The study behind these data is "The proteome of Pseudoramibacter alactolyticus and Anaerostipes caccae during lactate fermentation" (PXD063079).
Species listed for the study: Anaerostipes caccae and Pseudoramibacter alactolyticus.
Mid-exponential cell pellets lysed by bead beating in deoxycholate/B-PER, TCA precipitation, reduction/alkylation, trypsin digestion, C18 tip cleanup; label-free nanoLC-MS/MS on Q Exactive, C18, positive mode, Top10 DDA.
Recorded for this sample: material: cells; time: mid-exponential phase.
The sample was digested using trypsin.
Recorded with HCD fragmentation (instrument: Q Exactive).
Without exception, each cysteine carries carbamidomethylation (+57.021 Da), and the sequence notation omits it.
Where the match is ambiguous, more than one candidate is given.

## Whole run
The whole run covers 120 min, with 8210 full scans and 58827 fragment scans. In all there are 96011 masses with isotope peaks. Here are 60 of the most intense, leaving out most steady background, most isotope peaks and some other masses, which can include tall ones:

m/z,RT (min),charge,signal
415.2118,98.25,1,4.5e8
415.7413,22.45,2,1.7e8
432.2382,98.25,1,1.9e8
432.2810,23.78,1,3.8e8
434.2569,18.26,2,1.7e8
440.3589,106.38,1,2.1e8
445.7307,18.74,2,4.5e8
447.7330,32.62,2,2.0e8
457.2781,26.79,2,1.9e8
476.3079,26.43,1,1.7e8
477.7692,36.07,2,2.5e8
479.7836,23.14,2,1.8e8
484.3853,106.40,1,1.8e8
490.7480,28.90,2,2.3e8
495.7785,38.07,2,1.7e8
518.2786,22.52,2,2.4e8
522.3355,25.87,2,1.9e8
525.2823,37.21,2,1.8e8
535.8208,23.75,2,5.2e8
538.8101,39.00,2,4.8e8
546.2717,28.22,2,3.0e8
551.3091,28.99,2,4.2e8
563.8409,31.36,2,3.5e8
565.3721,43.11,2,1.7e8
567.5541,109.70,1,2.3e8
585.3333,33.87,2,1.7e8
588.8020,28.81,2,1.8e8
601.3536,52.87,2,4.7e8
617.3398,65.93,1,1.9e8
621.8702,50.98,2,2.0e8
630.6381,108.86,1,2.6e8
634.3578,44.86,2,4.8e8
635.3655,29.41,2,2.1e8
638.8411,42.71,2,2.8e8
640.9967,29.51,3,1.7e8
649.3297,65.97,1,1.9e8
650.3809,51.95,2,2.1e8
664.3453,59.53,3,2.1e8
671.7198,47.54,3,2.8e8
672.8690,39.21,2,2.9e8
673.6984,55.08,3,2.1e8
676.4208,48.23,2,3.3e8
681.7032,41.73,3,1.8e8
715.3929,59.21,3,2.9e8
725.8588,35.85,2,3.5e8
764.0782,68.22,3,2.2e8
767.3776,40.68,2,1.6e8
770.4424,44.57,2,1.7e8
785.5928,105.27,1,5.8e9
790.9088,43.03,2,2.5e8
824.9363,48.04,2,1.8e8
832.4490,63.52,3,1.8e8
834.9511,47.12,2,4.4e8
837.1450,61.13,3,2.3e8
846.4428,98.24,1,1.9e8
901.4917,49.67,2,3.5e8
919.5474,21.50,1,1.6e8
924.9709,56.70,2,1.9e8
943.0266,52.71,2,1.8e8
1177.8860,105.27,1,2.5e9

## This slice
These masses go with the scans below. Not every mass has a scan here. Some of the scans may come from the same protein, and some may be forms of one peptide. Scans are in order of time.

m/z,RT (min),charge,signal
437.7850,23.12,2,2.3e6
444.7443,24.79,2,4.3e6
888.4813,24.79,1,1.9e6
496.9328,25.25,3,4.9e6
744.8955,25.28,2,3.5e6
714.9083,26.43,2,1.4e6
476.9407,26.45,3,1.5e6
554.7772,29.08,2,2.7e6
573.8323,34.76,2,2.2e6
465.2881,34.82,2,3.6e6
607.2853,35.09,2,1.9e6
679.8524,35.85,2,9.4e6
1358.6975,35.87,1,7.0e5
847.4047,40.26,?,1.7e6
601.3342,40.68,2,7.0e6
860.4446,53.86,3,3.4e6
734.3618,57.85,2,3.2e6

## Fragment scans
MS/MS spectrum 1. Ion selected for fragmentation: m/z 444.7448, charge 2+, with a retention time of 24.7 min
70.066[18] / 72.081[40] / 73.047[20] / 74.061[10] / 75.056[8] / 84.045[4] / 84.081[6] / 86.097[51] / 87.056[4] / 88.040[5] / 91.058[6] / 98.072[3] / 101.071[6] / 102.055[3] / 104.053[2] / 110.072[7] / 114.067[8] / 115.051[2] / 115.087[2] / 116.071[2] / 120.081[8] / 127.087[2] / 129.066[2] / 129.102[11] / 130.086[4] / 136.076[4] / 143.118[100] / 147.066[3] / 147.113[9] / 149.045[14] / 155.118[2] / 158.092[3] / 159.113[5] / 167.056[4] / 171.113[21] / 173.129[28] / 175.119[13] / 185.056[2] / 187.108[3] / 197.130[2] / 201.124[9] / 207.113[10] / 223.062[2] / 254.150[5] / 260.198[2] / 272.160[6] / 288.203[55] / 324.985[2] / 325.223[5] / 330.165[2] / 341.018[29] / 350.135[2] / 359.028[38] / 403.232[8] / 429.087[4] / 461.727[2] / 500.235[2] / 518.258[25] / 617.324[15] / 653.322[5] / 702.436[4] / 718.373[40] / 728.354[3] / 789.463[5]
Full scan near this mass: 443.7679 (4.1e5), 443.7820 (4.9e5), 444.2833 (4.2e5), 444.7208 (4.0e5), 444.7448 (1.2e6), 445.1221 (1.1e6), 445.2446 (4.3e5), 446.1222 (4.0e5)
Annotation:
| m/z | ion |
|---|---|
| 175.119 | y1 |
| 288.203 | y2 |
| 403.232 | y3 |
| 518.258 | y4 |
| 617.324 | y5 |
| 718.373 | y6 |
| 171.113 | b2 |
| 272.160 | b3 |
| 158.092 | y1-17 |
| 254.150 | b3-18 |
| 143.118 | a2 |
| 173.129 | int(TV-28) |
| 201.124 | int(TV) |
| 72.081 | V immonium |
| 74.061 | T immonium |
| 86.097 | L/I immonium |
| 88.040 | D immonium |
Top hit: GITVDDLR
Posterior probability: 0.99
Source protein: Oxidoreductase, short chain dehydrogenase/reductase family protein (ANACAC_00272, B0M9Q0, Anaerostipes caccae)

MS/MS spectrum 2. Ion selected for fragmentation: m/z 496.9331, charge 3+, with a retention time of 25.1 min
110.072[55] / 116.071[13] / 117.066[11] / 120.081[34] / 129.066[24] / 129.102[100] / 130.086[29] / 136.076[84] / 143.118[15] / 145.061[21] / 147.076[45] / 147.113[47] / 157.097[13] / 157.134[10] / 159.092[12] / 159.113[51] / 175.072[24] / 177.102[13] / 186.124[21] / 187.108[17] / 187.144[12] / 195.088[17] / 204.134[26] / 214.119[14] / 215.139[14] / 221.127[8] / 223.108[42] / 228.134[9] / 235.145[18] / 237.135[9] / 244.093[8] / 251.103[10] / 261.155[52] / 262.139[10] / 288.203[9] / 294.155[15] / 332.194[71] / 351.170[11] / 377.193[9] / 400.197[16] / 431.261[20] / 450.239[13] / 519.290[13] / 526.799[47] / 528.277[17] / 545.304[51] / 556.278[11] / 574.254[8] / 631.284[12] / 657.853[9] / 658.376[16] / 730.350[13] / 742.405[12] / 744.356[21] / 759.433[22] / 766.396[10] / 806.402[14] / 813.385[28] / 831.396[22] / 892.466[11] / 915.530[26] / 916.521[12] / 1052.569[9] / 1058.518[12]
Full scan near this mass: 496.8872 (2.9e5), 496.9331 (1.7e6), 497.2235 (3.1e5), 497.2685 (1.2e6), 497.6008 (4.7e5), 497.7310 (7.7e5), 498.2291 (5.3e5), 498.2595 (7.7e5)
Annotation:
| m/z | ion |
|---|---|
| 147.113 | y1 |
| 204.134 | y2 |
| 261.155 | y3 |
| 332.194 | y4 |
| 431.261 | y5 |
| 545.304 | y6 |
| 658.376 | y7 |
| 759.433 | y8 |
| 915.530 | y10 |
| 1052.569 | y11 |
| 526.799 | y11(2+) |
| 657.853 | y13(2+) |
| 175.072 | b2 |
| 574.254 | b5 |
| 631.284 | b6 |
| 730.350 | b7 |
| 831.396 | b8 |
| 1058.518 | b10 |
| 129.102 | y1-18 |
| 130.086 | y1-17 |
| 186.124 | y2-18 |
| 187.108 | y2-17 |
| 528.277 | y6-17 |
| 742.405 | y8-17 |
| 813.385 | b8-18 |
| 147.076 | a2 |
| 129.066 | int(AG) |
| 157.097 | int(GV) |
| 187.144 | int(TI-28) |
| 195.088 | int(HG) |
| 214.119 | int(NV) |
| 215.139 | int(TI) |
| 223.108 | int(SY-28) |
| 228.134 | int(IN) |
| 237.135 | int(VH) |
| 251.103 | int(SY) |
| 294.155 | int(VHG) |
| 400.197 | int(YVH) |
| 110.072 | H immonium |
| 136.076 | Y immonium |
Top hit: SSYVHGVTINVAGGK
Posterior probability: 0.99
Source protein: Oxidoreductase, short chain dehydrogenase/reductase family protein (ANACAC_00272, B0M9Q0, Anaerostipes caccae)

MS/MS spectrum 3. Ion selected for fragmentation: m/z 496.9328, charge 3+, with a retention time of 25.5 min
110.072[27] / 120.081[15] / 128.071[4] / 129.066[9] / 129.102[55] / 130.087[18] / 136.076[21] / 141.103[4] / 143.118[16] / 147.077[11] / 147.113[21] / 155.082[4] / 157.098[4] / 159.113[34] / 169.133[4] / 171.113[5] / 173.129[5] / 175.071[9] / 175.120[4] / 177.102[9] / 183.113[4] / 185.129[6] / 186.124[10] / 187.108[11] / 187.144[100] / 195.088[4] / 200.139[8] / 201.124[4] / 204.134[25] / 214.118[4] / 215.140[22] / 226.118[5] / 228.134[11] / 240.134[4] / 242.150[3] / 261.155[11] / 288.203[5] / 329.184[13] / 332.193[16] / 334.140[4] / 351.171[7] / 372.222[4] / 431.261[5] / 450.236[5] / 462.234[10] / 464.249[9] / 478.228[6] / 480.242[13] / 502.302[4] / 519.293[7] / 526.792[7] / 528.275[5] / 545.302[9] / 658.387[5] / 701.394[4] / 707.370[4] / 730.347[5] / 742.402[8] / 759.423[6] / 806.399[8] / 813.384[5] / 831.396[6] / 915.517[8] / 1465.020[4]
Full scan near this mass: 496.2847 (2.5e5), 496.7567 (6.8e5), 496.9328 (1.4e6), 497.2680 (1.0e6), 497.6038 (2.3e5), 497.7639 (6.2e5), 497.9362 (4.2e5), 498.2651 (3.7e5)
Same precursor as scan 2 and at about the same time. The peaks in common include scan 2's y3, y4, y5, y6, y7, y8, y10 and y11(2+).
Annotation:
| m/z | ion |
|---|---|
| 147.113 | y1 |
| 204.134 | y2 |
| 261.155 | y3 |
| 332.193 | y4 |
| 431.261 | y5 |
| 545.302 | y6 |
| 658.387 | y7 |
| 759.423 | y8 |
| 915.517 | y10 |
| 526.792 | y11(2+) |
| 175.071 | b2 |
| 730.347 | b7 |
| 831.396 | b8 |
| 129.102 | y1-18 |
| 130.087 | y1-17 |
| 186.124 | y2-18 |
| 187.108 | y2-17 |
| 528.275 | y6-17 |
| 742.402 | y8-17 |
| 813.384 | b8-18 |
| 147.077 | a2 |
| 228.134 | int(VAG) |
| 110.072 | H immonium |
| 136.076 | Y immonium |
Top hit: SSYVHGVTINVAGGK
Posterior probability: 0.99
Source protein: Oxidoreductase, short chain dehydrogenase/reductase family protein (ANACAC_00272, B0M9Q0, Anaerostipes caccae)

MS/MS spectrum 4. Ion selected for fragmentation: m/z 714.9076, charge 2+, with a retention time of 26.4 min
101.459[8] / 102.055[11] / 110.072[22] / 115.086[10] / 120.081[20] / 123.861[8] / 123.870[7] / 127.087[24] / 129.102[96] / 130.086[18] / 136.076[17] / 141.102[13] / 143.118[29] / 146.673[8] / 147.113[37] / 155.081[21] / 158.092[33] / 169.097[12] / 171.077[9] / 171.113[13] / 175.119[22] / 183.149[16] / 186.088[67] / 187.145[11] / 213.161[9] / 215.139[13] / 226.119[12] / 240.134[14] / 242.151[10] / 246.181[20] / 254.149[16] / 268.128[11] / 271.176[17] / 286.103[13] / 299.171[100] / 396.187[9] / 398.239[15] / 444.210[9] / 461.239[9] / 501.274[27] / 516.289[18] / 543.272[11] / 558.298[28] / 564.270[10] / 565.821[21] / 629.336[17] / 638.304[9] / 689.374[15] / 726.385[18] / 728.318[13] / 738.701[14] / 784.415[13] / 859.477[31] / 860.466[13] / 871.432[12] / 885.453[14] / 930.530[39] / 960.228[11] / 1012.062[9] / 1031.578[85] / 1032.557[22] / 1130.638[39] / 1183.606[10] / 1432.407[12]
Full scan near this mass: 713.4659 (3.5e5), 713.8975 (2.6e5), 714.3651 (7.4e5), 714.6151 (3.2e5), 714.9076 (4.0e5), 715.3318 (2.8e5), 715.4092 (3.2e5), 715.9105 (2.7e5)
Annotation:
| m/z | ion |
|---|---|
| 147.113 | y1 |
| 246.181 | y2 |
| 689.374 | y6 |
| 859.477 | y8 |
| 930.530 | y9 |
| 1031.578 | y10 |
| 516.289 | y10(2+) |
| 1130.638 | y11 |
| 565.821 | y11(2+) |
| 186.088 | b2 |
| 299.171 | b3 |
| 398.239 | b4 |
| 129.102 | y1-18 |
| 130.086 | y1-17 |
| 543.272 | y5-18 |
| 158.092 | a2 |
| 271.176 | a3 |
| 143.118 | int(GI-28) |
| 171.113 | int(GI) |
| 213.161 | int(LV) |
| 242.151 | int(AGI) |
| 444.210 | int(KDAE) |
| 102.055 | E immonium |
Top hit: NALVTAGIKDAEVK
Posterior probability: 0.99
Source protein: DUF1002 domain-containing protein (ANACAC_03052, B0MHU0, Anaerostipes caccae)

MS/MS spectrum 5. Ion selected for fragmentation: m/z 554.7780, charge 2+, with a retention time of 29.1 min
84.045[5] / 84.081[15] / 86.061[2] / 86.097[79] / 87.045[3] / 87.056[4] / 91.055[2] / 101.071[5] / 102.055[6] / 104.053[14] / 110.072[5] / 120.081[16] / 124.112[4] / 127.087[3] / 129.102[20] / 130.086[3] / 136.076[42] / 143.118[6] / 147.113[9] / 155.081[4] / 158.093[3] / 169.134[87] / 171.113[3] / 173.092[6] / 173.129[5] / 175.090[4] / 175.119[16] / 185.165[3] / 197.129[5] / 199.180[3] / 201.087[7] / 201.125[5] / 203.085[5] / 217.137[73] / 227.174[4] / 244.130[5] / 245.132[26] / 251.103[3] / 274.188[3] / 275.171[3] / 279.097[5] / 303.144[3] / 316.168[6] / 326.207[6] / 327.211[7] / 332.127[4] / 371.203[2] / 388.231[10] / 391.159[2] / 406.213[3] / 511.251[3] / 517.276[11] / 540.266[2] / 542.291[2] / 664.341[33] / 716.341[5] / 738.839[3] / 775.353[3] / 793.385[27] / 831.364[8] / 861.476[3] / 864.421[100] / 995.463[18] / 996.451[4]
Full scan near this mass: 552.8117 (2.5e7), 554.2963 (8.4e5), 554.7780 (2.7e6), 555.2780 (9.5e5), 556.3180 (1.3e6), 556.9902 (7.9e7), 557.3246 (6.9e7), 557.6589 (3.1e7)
Annotation:
| m/z | ion |
|---|---|
| 175.119 | y1 |
| 274.188 | y2 |
| 388.231 | y3 |
| 517.276 | y4 |
| 664.341 | y5 |
| 793.385 | y6 |
| 864.421 | y7 |
| 995.463 | y8 |
| 245.132 | b2 |
| 316.168 | b3 |
| 158.093 | y1-17 |
| 371.203 | y3-17 |
| 217.137 | a2 |
| 173.092 | int(AE-28) |
| 175.090 | int(MA-28) |
| 201.087 | int(AE) |
| 203.085 | int(MA) |
| 332.127 | int(MAE) |
| 391.159 | int(FEN) |
| 84.045 | E-18 immonium |
| 86.097 | L/I immonium |
| 87.056 | N immonium |
| 102.055 | E immonium |
| 104.053 | M immonium |
| 120.081 | F immonium |
Top hit: LMAEFENVR
Posterior probability: 0.99
Source protein: Protein GrpE (grpE, B0ME08, Anaerostipes caccae)

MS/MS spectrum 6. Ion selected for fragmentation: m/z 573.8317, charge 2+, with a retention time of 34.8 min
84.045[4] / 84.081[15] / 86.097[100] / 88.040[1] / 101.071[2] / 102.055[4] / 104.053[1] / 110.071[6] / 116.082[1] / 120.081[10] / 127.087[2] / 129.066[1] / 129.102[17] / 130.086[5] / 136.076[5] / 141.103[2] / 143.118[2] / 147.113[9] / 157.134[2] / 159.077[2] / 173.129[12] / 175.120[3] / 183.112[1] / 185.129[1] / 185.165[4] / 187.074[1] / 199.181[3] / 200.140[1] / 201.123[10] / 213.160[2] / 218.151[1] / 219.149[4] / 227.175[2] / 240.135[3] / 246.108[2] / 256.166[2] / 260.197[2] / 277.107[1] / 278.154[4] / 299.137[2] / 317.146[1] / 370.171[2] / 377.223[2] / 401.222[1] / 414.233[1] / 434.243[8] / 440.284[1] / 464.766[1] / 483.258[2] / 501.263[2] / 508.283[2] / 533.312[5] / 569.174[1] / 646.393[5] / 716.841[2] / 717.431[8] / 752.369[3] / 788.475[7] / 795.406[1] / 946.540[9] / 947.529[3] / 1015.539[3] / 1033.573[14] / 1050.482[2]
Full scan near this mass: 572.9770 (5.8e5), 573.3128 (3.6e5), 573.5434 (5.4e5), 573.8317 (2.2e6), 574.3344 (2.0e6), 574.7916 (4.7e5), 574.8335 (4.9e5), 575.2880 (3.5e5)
Annotation:
| m/z | ion |
|---|---|
| 147.113 | y1 |
| 278.154 | y2 |
| 377.223 | y3 |
| 434.243 | y4 |
| 533.312 | y5 |
| 646.393 | y6 |
| 717.431 | y7 |
| 788.475 | y8 |
| 946.540 | y10 |
| 1033.573 | y11 |
| 201.123 | b2 |
| 501.263 | b6 |
| 129.102 | y1-18 |
| 130.086 | y1-17 |
| 464.766 | y10-18(2+) |
| 508.283 | y11-18(2+) |
| 183.112 | b2-18 |
| 240.135 | b3-18 |
| 483.258 | b6-18 |
| 173.129 | a2 |
| 157.134 | int(AL-28) |
| 159.077 | int(GT) |
| 185.129 | int(AL) |
| 185.165 | int(LV-28) |
| 213.160 | int(LV) |
| 246.108 | int(SGT) |
| 256.166 | int(AAL) |
| 317.146 | int(SGTA) |
| 84.081 | K-17 immonium |
| 86.097 | L/I immonium |
| 104.053 | M immonium |
Top hit: ISGTAALVGVMK
Posterior probability: 0.99
Source protein: DUF1002 domain-containing protein (ANACAC_03052, B0MHU0, Anaerostipes caccae)

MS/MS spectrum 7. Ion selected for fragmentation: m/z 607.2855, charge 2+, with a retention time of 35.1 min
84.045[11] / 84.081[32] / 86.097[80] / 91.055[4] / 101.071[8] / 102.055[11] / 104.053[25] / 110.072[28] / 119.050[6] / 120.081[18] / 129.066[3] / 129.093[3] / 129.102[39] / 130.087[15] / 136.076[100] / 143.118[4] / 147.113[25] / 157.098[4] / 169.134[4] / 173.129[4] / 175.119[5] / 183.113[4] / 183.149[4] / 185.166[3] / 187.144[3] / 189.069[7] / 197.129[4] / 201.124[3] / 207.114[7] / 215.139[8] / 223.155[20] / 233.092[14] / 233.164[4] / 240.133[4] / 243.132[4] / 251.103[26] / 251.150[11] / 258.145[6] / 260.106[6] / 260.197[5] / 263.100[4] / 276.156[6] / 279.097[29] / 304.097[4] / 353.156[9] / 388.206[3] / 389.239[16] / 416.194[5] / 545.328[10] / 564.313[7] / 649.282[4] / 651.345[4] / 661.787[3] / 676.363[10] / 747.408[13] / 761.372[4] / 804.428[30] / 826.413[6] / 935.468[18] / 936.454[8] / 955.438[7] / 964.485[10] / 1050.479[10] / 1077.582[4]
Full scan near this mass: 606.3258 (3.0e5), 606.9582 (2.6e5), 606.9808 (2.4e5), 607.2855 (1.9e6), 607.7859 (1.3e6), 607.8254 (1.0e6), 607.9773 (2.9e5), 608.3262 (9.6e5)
Annotation:
| m/z | ion |
|---|---|
| 147.113 | y1 |
| 276.156 | y2 |
| 389.239 | y3 |
| 545.328 | y5 |
| 676.363 | y6 |
| 747.408 | y7 |
| 804.428 | y8 |
| 935.468 | y9 |
| 279.097 | b2 |
| 129.102 | y1-18 |
| 130.087 | y1-17 |
| 258.145 | y2-18 |
| 251.103 | a2 |
| 101.071 | int(GA-28) |
| 129.066 | int(GA) |
| 157.098 | int(GV) |
| 189.069 | int(MG) |
| 215.139 | int(LE-28) |
| 243.132 | int(LE) |
| 260.106 | int(MGA) |
| 304.097 | int(DMG) |
| 84.045 | E-18 immonium |
| 84.081 | K-17 immonium |
| 86.097 | L/I immonium |
| 102.055 | E immonium |
| 104.053 | M immonium |
| 136.076 | Y immonium |
Top hit: YDMGAMGVLEK
Posterior probability: 0.99
Source protein: Protein GrpE (grpE, B0ME08, Anaerostipes caccae)

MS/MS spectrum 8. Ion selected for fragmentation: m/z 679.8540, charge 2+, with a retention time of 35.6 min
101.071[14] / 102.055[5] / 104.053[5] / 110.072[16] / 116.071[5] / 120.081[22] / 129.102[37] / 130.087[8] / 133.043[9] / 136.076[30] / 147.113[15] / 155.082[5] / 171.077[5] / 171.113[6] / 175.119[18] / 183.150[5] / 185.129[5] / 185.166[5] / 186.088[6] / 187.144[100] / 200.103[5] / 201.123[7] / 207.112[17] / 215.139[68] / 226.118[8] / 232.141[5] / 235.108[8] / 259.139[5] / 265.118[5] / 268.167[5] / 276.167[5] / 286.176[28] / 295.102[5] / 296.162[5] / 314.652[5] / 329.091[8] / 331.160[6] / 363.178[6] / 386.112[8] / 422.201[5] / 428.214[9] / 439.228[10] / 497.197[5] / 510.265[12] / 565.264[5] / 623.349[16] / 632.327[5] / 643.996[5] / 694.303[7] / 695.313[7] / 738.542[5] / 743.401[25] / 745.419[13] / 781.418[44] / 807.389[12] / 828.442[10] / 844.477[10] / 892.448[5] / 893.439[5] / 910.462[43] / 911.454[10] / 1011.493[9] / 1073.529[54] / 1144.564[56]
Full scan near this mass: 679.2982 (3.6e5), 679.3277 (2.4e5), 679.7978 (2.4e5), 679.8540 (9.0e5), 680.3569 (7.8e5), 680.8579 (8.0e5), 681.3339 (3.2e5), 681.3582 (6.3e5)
Annotation:
| m/z | ion |
|---|---|
| 175.119 | y1 |
| 276.167 | y2 |
| 439.228 | y3 |
| 510.265 | y4 |
| 623.349 | y5 |
| 781.418 | y7 |
| 910.462 | y8 |
| 1073.529 | y9 |
| 1144.564 | y10 |
| 215.139 | b2 |
| 286.176 | b3 |
| 259.139 | y2-17 |
| 422.201 | y3-17 |
| 892.448 | y8-18 |
| 893.439 | y8-17 |
| 268.167 | b3-18 |
| 187.144 | a2 |
| 185.129 | int(LA) |
| 207.112 | int(AY-28) |
| 235.108 | int(AY) |
| 265.118 | int(YT) |
| 102.055 | E immonium |
| 136.076 | Y immonium |
Top hit: TLAYESALAYTR
Posterior probability: 0.99
Source protein: Oxidoreductase, short chain dehydrogenase/reductase family protein (ANACAC_00272, B0M9Q0, Anaerostipes caccae)

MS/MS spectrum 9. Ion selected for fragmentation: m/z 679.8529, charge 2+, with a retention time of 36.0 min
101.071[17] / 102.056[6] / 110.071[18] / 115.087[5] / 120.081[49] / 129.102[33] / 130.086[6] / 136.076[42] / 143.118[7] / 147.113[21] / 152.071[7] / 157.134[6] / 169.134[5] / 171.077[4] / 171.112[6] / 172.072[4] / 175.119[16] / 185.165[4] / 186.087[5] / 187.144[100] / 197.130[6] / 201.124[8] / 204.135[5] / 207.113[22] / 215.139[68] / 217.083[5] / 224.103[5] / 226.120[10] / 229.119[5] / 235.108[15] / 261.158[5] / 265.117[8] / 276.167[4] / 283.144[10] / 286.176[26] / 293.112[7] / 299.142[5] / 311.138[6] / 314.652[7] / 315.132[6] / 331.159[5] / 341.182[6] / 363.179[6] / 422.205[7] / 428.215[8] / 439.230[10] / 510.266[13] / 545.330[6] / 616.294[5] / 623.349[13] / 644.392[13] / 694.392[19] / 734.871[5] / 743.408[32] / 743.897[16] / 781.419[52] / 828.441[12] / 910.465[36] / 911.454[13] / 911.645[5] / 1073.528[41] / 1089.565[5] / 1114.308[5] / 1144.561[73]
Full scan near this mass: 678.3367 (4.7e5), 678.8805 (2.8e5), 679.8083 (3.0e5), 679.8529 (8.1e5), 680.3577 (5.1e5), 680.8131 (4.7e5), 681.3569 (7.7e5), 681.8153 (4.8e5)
The same precursor as scan 8 and at about the same time. The peaks in common include that scan's y2, y3, y4, y5, y7, y8, y9 and y10.
Annotation:
| m/z | ion |
|---|---|
| 175.119 | y1 |
| 276.167 | y2 |
| 439.230 | y3 |
| 510.266 | y4 |
| 623.349 | y5 |
| 694.392 | y6 |
| 781.419 | y7 |
| 910.465 | y8 |
| 1073.528 | y9 |
| 1144.561 | y10 |
| 215.139 | b2 |
| 286.176 | b3 |
| 422.205 | y3-17 |
| 197.130 | b2-18 |
| 187.144 | a2 |
| 207.113 | int(AY-28) |
| 217.083 | int(ES) |
| 235.108 | int(AY) |
| 265.117 | int(YT) |
| 293.112 | int(YE) |
| 102.056 | E immonium |
| 136.076 | Y immonium |
Top hit: TLAYESALAYTR
Posterior probability: 0.99
Source protein: Oxidoreductase, short chain dehydrogenase/reductase family protein (ANACAC_00272, B0M9Q0, Anaerostipes caccae)

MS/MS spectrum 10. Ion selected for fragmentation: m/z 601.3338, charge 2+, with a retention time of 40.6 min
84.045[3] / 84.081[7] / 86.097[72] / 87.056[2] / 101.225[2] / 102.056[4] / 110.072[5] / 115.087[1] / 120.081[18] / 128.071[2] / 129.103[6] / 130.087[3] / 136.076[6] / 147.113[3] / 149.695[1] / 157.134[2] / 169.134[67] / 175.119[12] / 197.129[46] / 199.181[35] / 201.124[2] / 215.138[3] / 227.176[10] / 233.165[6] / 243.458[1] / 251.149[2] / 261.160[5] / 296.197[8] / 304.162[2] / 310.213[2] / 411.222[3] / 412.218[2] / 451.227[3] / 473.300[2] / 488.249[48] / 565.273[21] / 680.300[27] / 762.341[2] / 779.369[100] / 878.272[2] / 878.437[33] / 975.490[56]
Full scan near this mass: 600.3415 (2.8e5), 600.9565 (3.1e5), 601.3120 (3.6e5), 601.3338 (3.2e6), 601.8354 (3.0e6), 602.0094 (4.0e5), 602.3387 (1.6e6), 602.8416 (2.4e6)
Annotation:
| m/z | ion |
|---|---|
| 175.119 | y1 |
| 304.162 | y2 |
| 451.227 | y3 |
| 565.273 | y4 |
| 680.300 | y5 |
| 779.369 | y6 |
| 878.437 | y7 |
| 975.490 | y8 |
| 488.249 | y8(2+) |
| 227.176 | b2 |
| 762.341 | y6-17 |
| 199.181 | a2 |
| 169.134 | int(PV-28) |
| 197.129 | int(PV) |
| 296.197 | int(PVV) |
| 310.213 | int(LPV) |
| 411.222 | int(PVVD) |
| 84.045 | E-18 immonium |
| 86.097 | L/I immonium |
| 87.056 | N immonium |
| 102.056 | E immonium |
| 120.081 | F immonium |
Top hit: LLPVVDNFER
Posterior probability: 0.99
Source protein: Protein GrpE (grpE, B0ME08, Anaerostipes caccae)

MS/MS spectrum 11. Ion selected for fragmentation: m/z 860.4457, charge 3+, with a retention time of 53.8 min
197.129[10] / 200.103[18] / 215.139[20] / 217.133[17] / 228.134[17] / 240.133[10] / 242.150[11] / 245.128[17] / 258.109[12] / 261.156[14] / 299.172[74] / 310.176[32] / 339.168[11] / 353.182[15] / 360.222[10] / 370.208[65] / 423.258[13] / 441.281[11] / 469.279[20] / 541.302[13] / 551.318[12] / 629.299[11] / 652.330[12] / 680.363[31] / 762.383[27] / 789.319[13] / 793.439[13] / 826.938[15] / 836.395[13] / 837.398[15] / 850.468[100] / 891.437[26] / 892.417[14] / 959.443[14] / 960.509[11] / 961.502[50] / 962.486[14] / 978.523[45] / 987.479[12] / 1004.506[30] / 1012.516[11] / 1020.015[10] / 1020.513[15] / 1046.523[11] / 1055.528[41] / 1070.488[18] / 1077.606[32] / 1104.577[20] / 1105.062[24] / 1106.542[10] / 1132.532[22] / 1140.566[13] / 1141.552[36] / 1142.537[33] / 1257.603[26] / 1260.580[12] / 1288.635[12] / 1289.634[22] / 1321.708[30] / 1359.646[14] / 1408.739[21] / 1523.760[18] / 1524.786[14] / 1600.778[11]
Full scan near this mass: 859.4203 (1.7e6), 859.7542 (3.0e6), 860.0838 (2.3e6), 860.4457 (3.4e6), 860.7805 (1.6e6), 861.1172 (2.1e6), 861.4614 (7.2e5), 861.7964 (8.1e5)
Annotation:
| m/z | ion |
|---|---|
| 310.176 | y2 |
| 423.258 | y3 |
| 551.318 | y4 |
| 680.363 | y5 |
| 793.439 | y6 |
| 850.468 | y7 |
| 978.523 | y8 |
| 1077.606 | y9 |
| 1321.708 | y11 |
| 1408.739 | y12 |
| 1523.760 | y13 |
| 762.383 | y13(2+) |
| 1020.015 | y17(2+) |
| 1105.062 | y19(2+) |
| 1140.566 | y20(2+) |
| 299.172 | b3 |
| 370.208 | b4 |
| 469.279 | b5 |
| 1055.528 | b10 |
| 1257.603 | b12 |
| 629.299 | b12(2+) |
| 1600.778 | b15 |
| 960.509 | y8-18 |
| 961.502 | y8-17 |
| 1046.523 | y18-18(2+) |
| 353.182 | b4-17 |
| 652.330 | b7-17 |
| 441.281 | a5 |
| 200.103 | int(QA) |
| 217.133 | int(PF-28) |
| 228.134 | int(VQ) |
| 242.150 | int(LQ) |
| 245.128 | int(PF) |
| 258.109 | int(EQ) |
| 1020.513 | y17(2+) M+1 |
Top hit: GLQAVAEEEKDSPFVQGIEQIYK with an M+1 precursor
Posterior probability: 0.99
Source protein: Protein GrpE (grpE, B0ME08, Anaerostipes caccae)

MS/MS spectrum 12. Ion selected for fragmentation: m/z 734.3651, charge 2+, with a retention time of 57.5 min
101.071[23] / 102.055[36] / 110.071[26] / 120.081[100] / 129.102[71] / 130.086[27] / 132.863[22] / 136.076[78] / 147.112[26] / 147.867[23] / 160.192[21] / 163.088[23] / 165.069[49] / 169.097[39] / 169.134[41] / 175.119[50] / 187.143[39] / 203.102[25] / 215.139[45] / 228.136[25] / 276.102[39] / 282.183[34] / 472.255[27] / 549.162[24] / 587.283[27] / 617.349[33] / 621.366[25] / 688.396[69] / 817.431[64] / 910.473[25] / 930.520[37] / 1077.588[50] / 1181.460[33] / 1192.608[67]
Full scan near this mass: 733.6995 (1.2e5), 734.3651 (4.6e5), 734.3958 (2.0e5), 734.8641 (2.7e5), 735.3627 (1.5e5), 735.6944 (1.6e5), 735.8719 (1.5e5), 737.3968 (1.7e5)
Annotation:
| m/z | ion |
|---|---|
| 175.119 | y1 |
| 617.349 | y5 |
| 688.396 | y6 |
| 817.431 | y7 |
| 930.520 | y8 |
| 1077.588 | y9 |
| 1192.608 | y10 |
| 276.102 | b2 |
| 587.283 | b5-64 |
| 101.071 | Q immonium |
| 102.055 | E immonium |
| 120.081 | F immonium |
Top hit: M[Oxidation]QDFLEALISER
Posterior probability: 0.99
Source protein: DUF1579 domain-containing protein (ANACAC_00419, B0MA45, Anaerostipes caccae)

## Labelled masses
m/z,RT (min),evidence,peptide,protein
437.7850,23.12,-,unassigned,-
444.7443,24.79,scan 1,GITVDDLR,"Oxidoreductase, short chain dehydrogenase/reductase family protein (B0M9Q0)"
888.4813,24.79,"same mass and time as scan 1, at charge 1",GITVDDLR,"Oxidoreductase, short chain dehydrogenase/reductase family protein (B0M9Q0)"
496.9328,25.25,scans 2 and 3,SSYVHGVTINVAGGK,"Oxidoreductase, short chain dehydrogenase/reductase family protein (B0M9Q0)"
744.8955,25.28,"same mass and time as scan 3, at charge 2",SSYVHGVTINVAGGK,"Oxidoreductase, short chain dehydrogenase/reductase family protein (B0M9Q0)"
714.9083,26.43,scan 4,NALVTAGIKDAEVK,DUF1002 domain-containing protein (B0MHU0)
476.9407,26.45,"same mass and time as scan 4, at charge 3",NALVTAGIKDAEVK,DUF1002 domain-containing protein (B0MHU0)
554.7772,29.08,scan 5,LMAEFENVR,grpE
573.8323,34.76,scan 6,ISGTAALVGVMK,DUF1002 domain-containing protein (B0MHU0)
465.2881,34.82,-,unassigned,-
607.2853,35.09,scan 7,YDMGAMGVLEK,grpE
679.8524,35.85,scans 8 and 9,TLAYESALAYTR,"Oxidoreductase, short chain dehydrogenase/reductase family protein (B0M9Q0)"
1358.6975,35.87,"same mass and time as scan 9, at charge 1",TLAYESALAYTR,"Oxidoreductase, short chain dehydrogenase/reductase family protein (B0M9Q0)"
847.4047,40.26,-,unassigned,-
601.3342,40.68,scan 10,LLPVVDNFER,grpE
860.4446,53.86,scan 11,GLQAVAEEEKDSPFVQGIEQIYK with an M+1 precursor,grpE
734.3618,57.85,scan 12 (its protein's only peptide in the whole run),M[Oxidation]QDFLEALISER,DUF1579 domain-containing protein (B0MA45) (rests on one peptide)

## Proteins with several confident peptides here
- Scans 1, 2, 3, 8 and 9: 3 peptides of Oxidoreductase, short chain dehydrogenase/reductase family protein (ANACAC_00272, B0M9Q0, Anaerostipes caccae). These scans cover residues 209-228 and 260-274 of its 277 residues.
- Scans 4 and 6: 2 peptides of DUF1002 domain-containing protein (ANACAC_03052, B0MHU0, Anaerostipes caccae). These scans cover residues 125-138 and 145-156 of its 291 residues.
- Scans 5, 7, 10 and 11: 4 peptides of Protein GrpE (grpE, B0ME08, Anaerostipes caccae). These scans cover residues 63-71 and 82-125 of its 191 residues.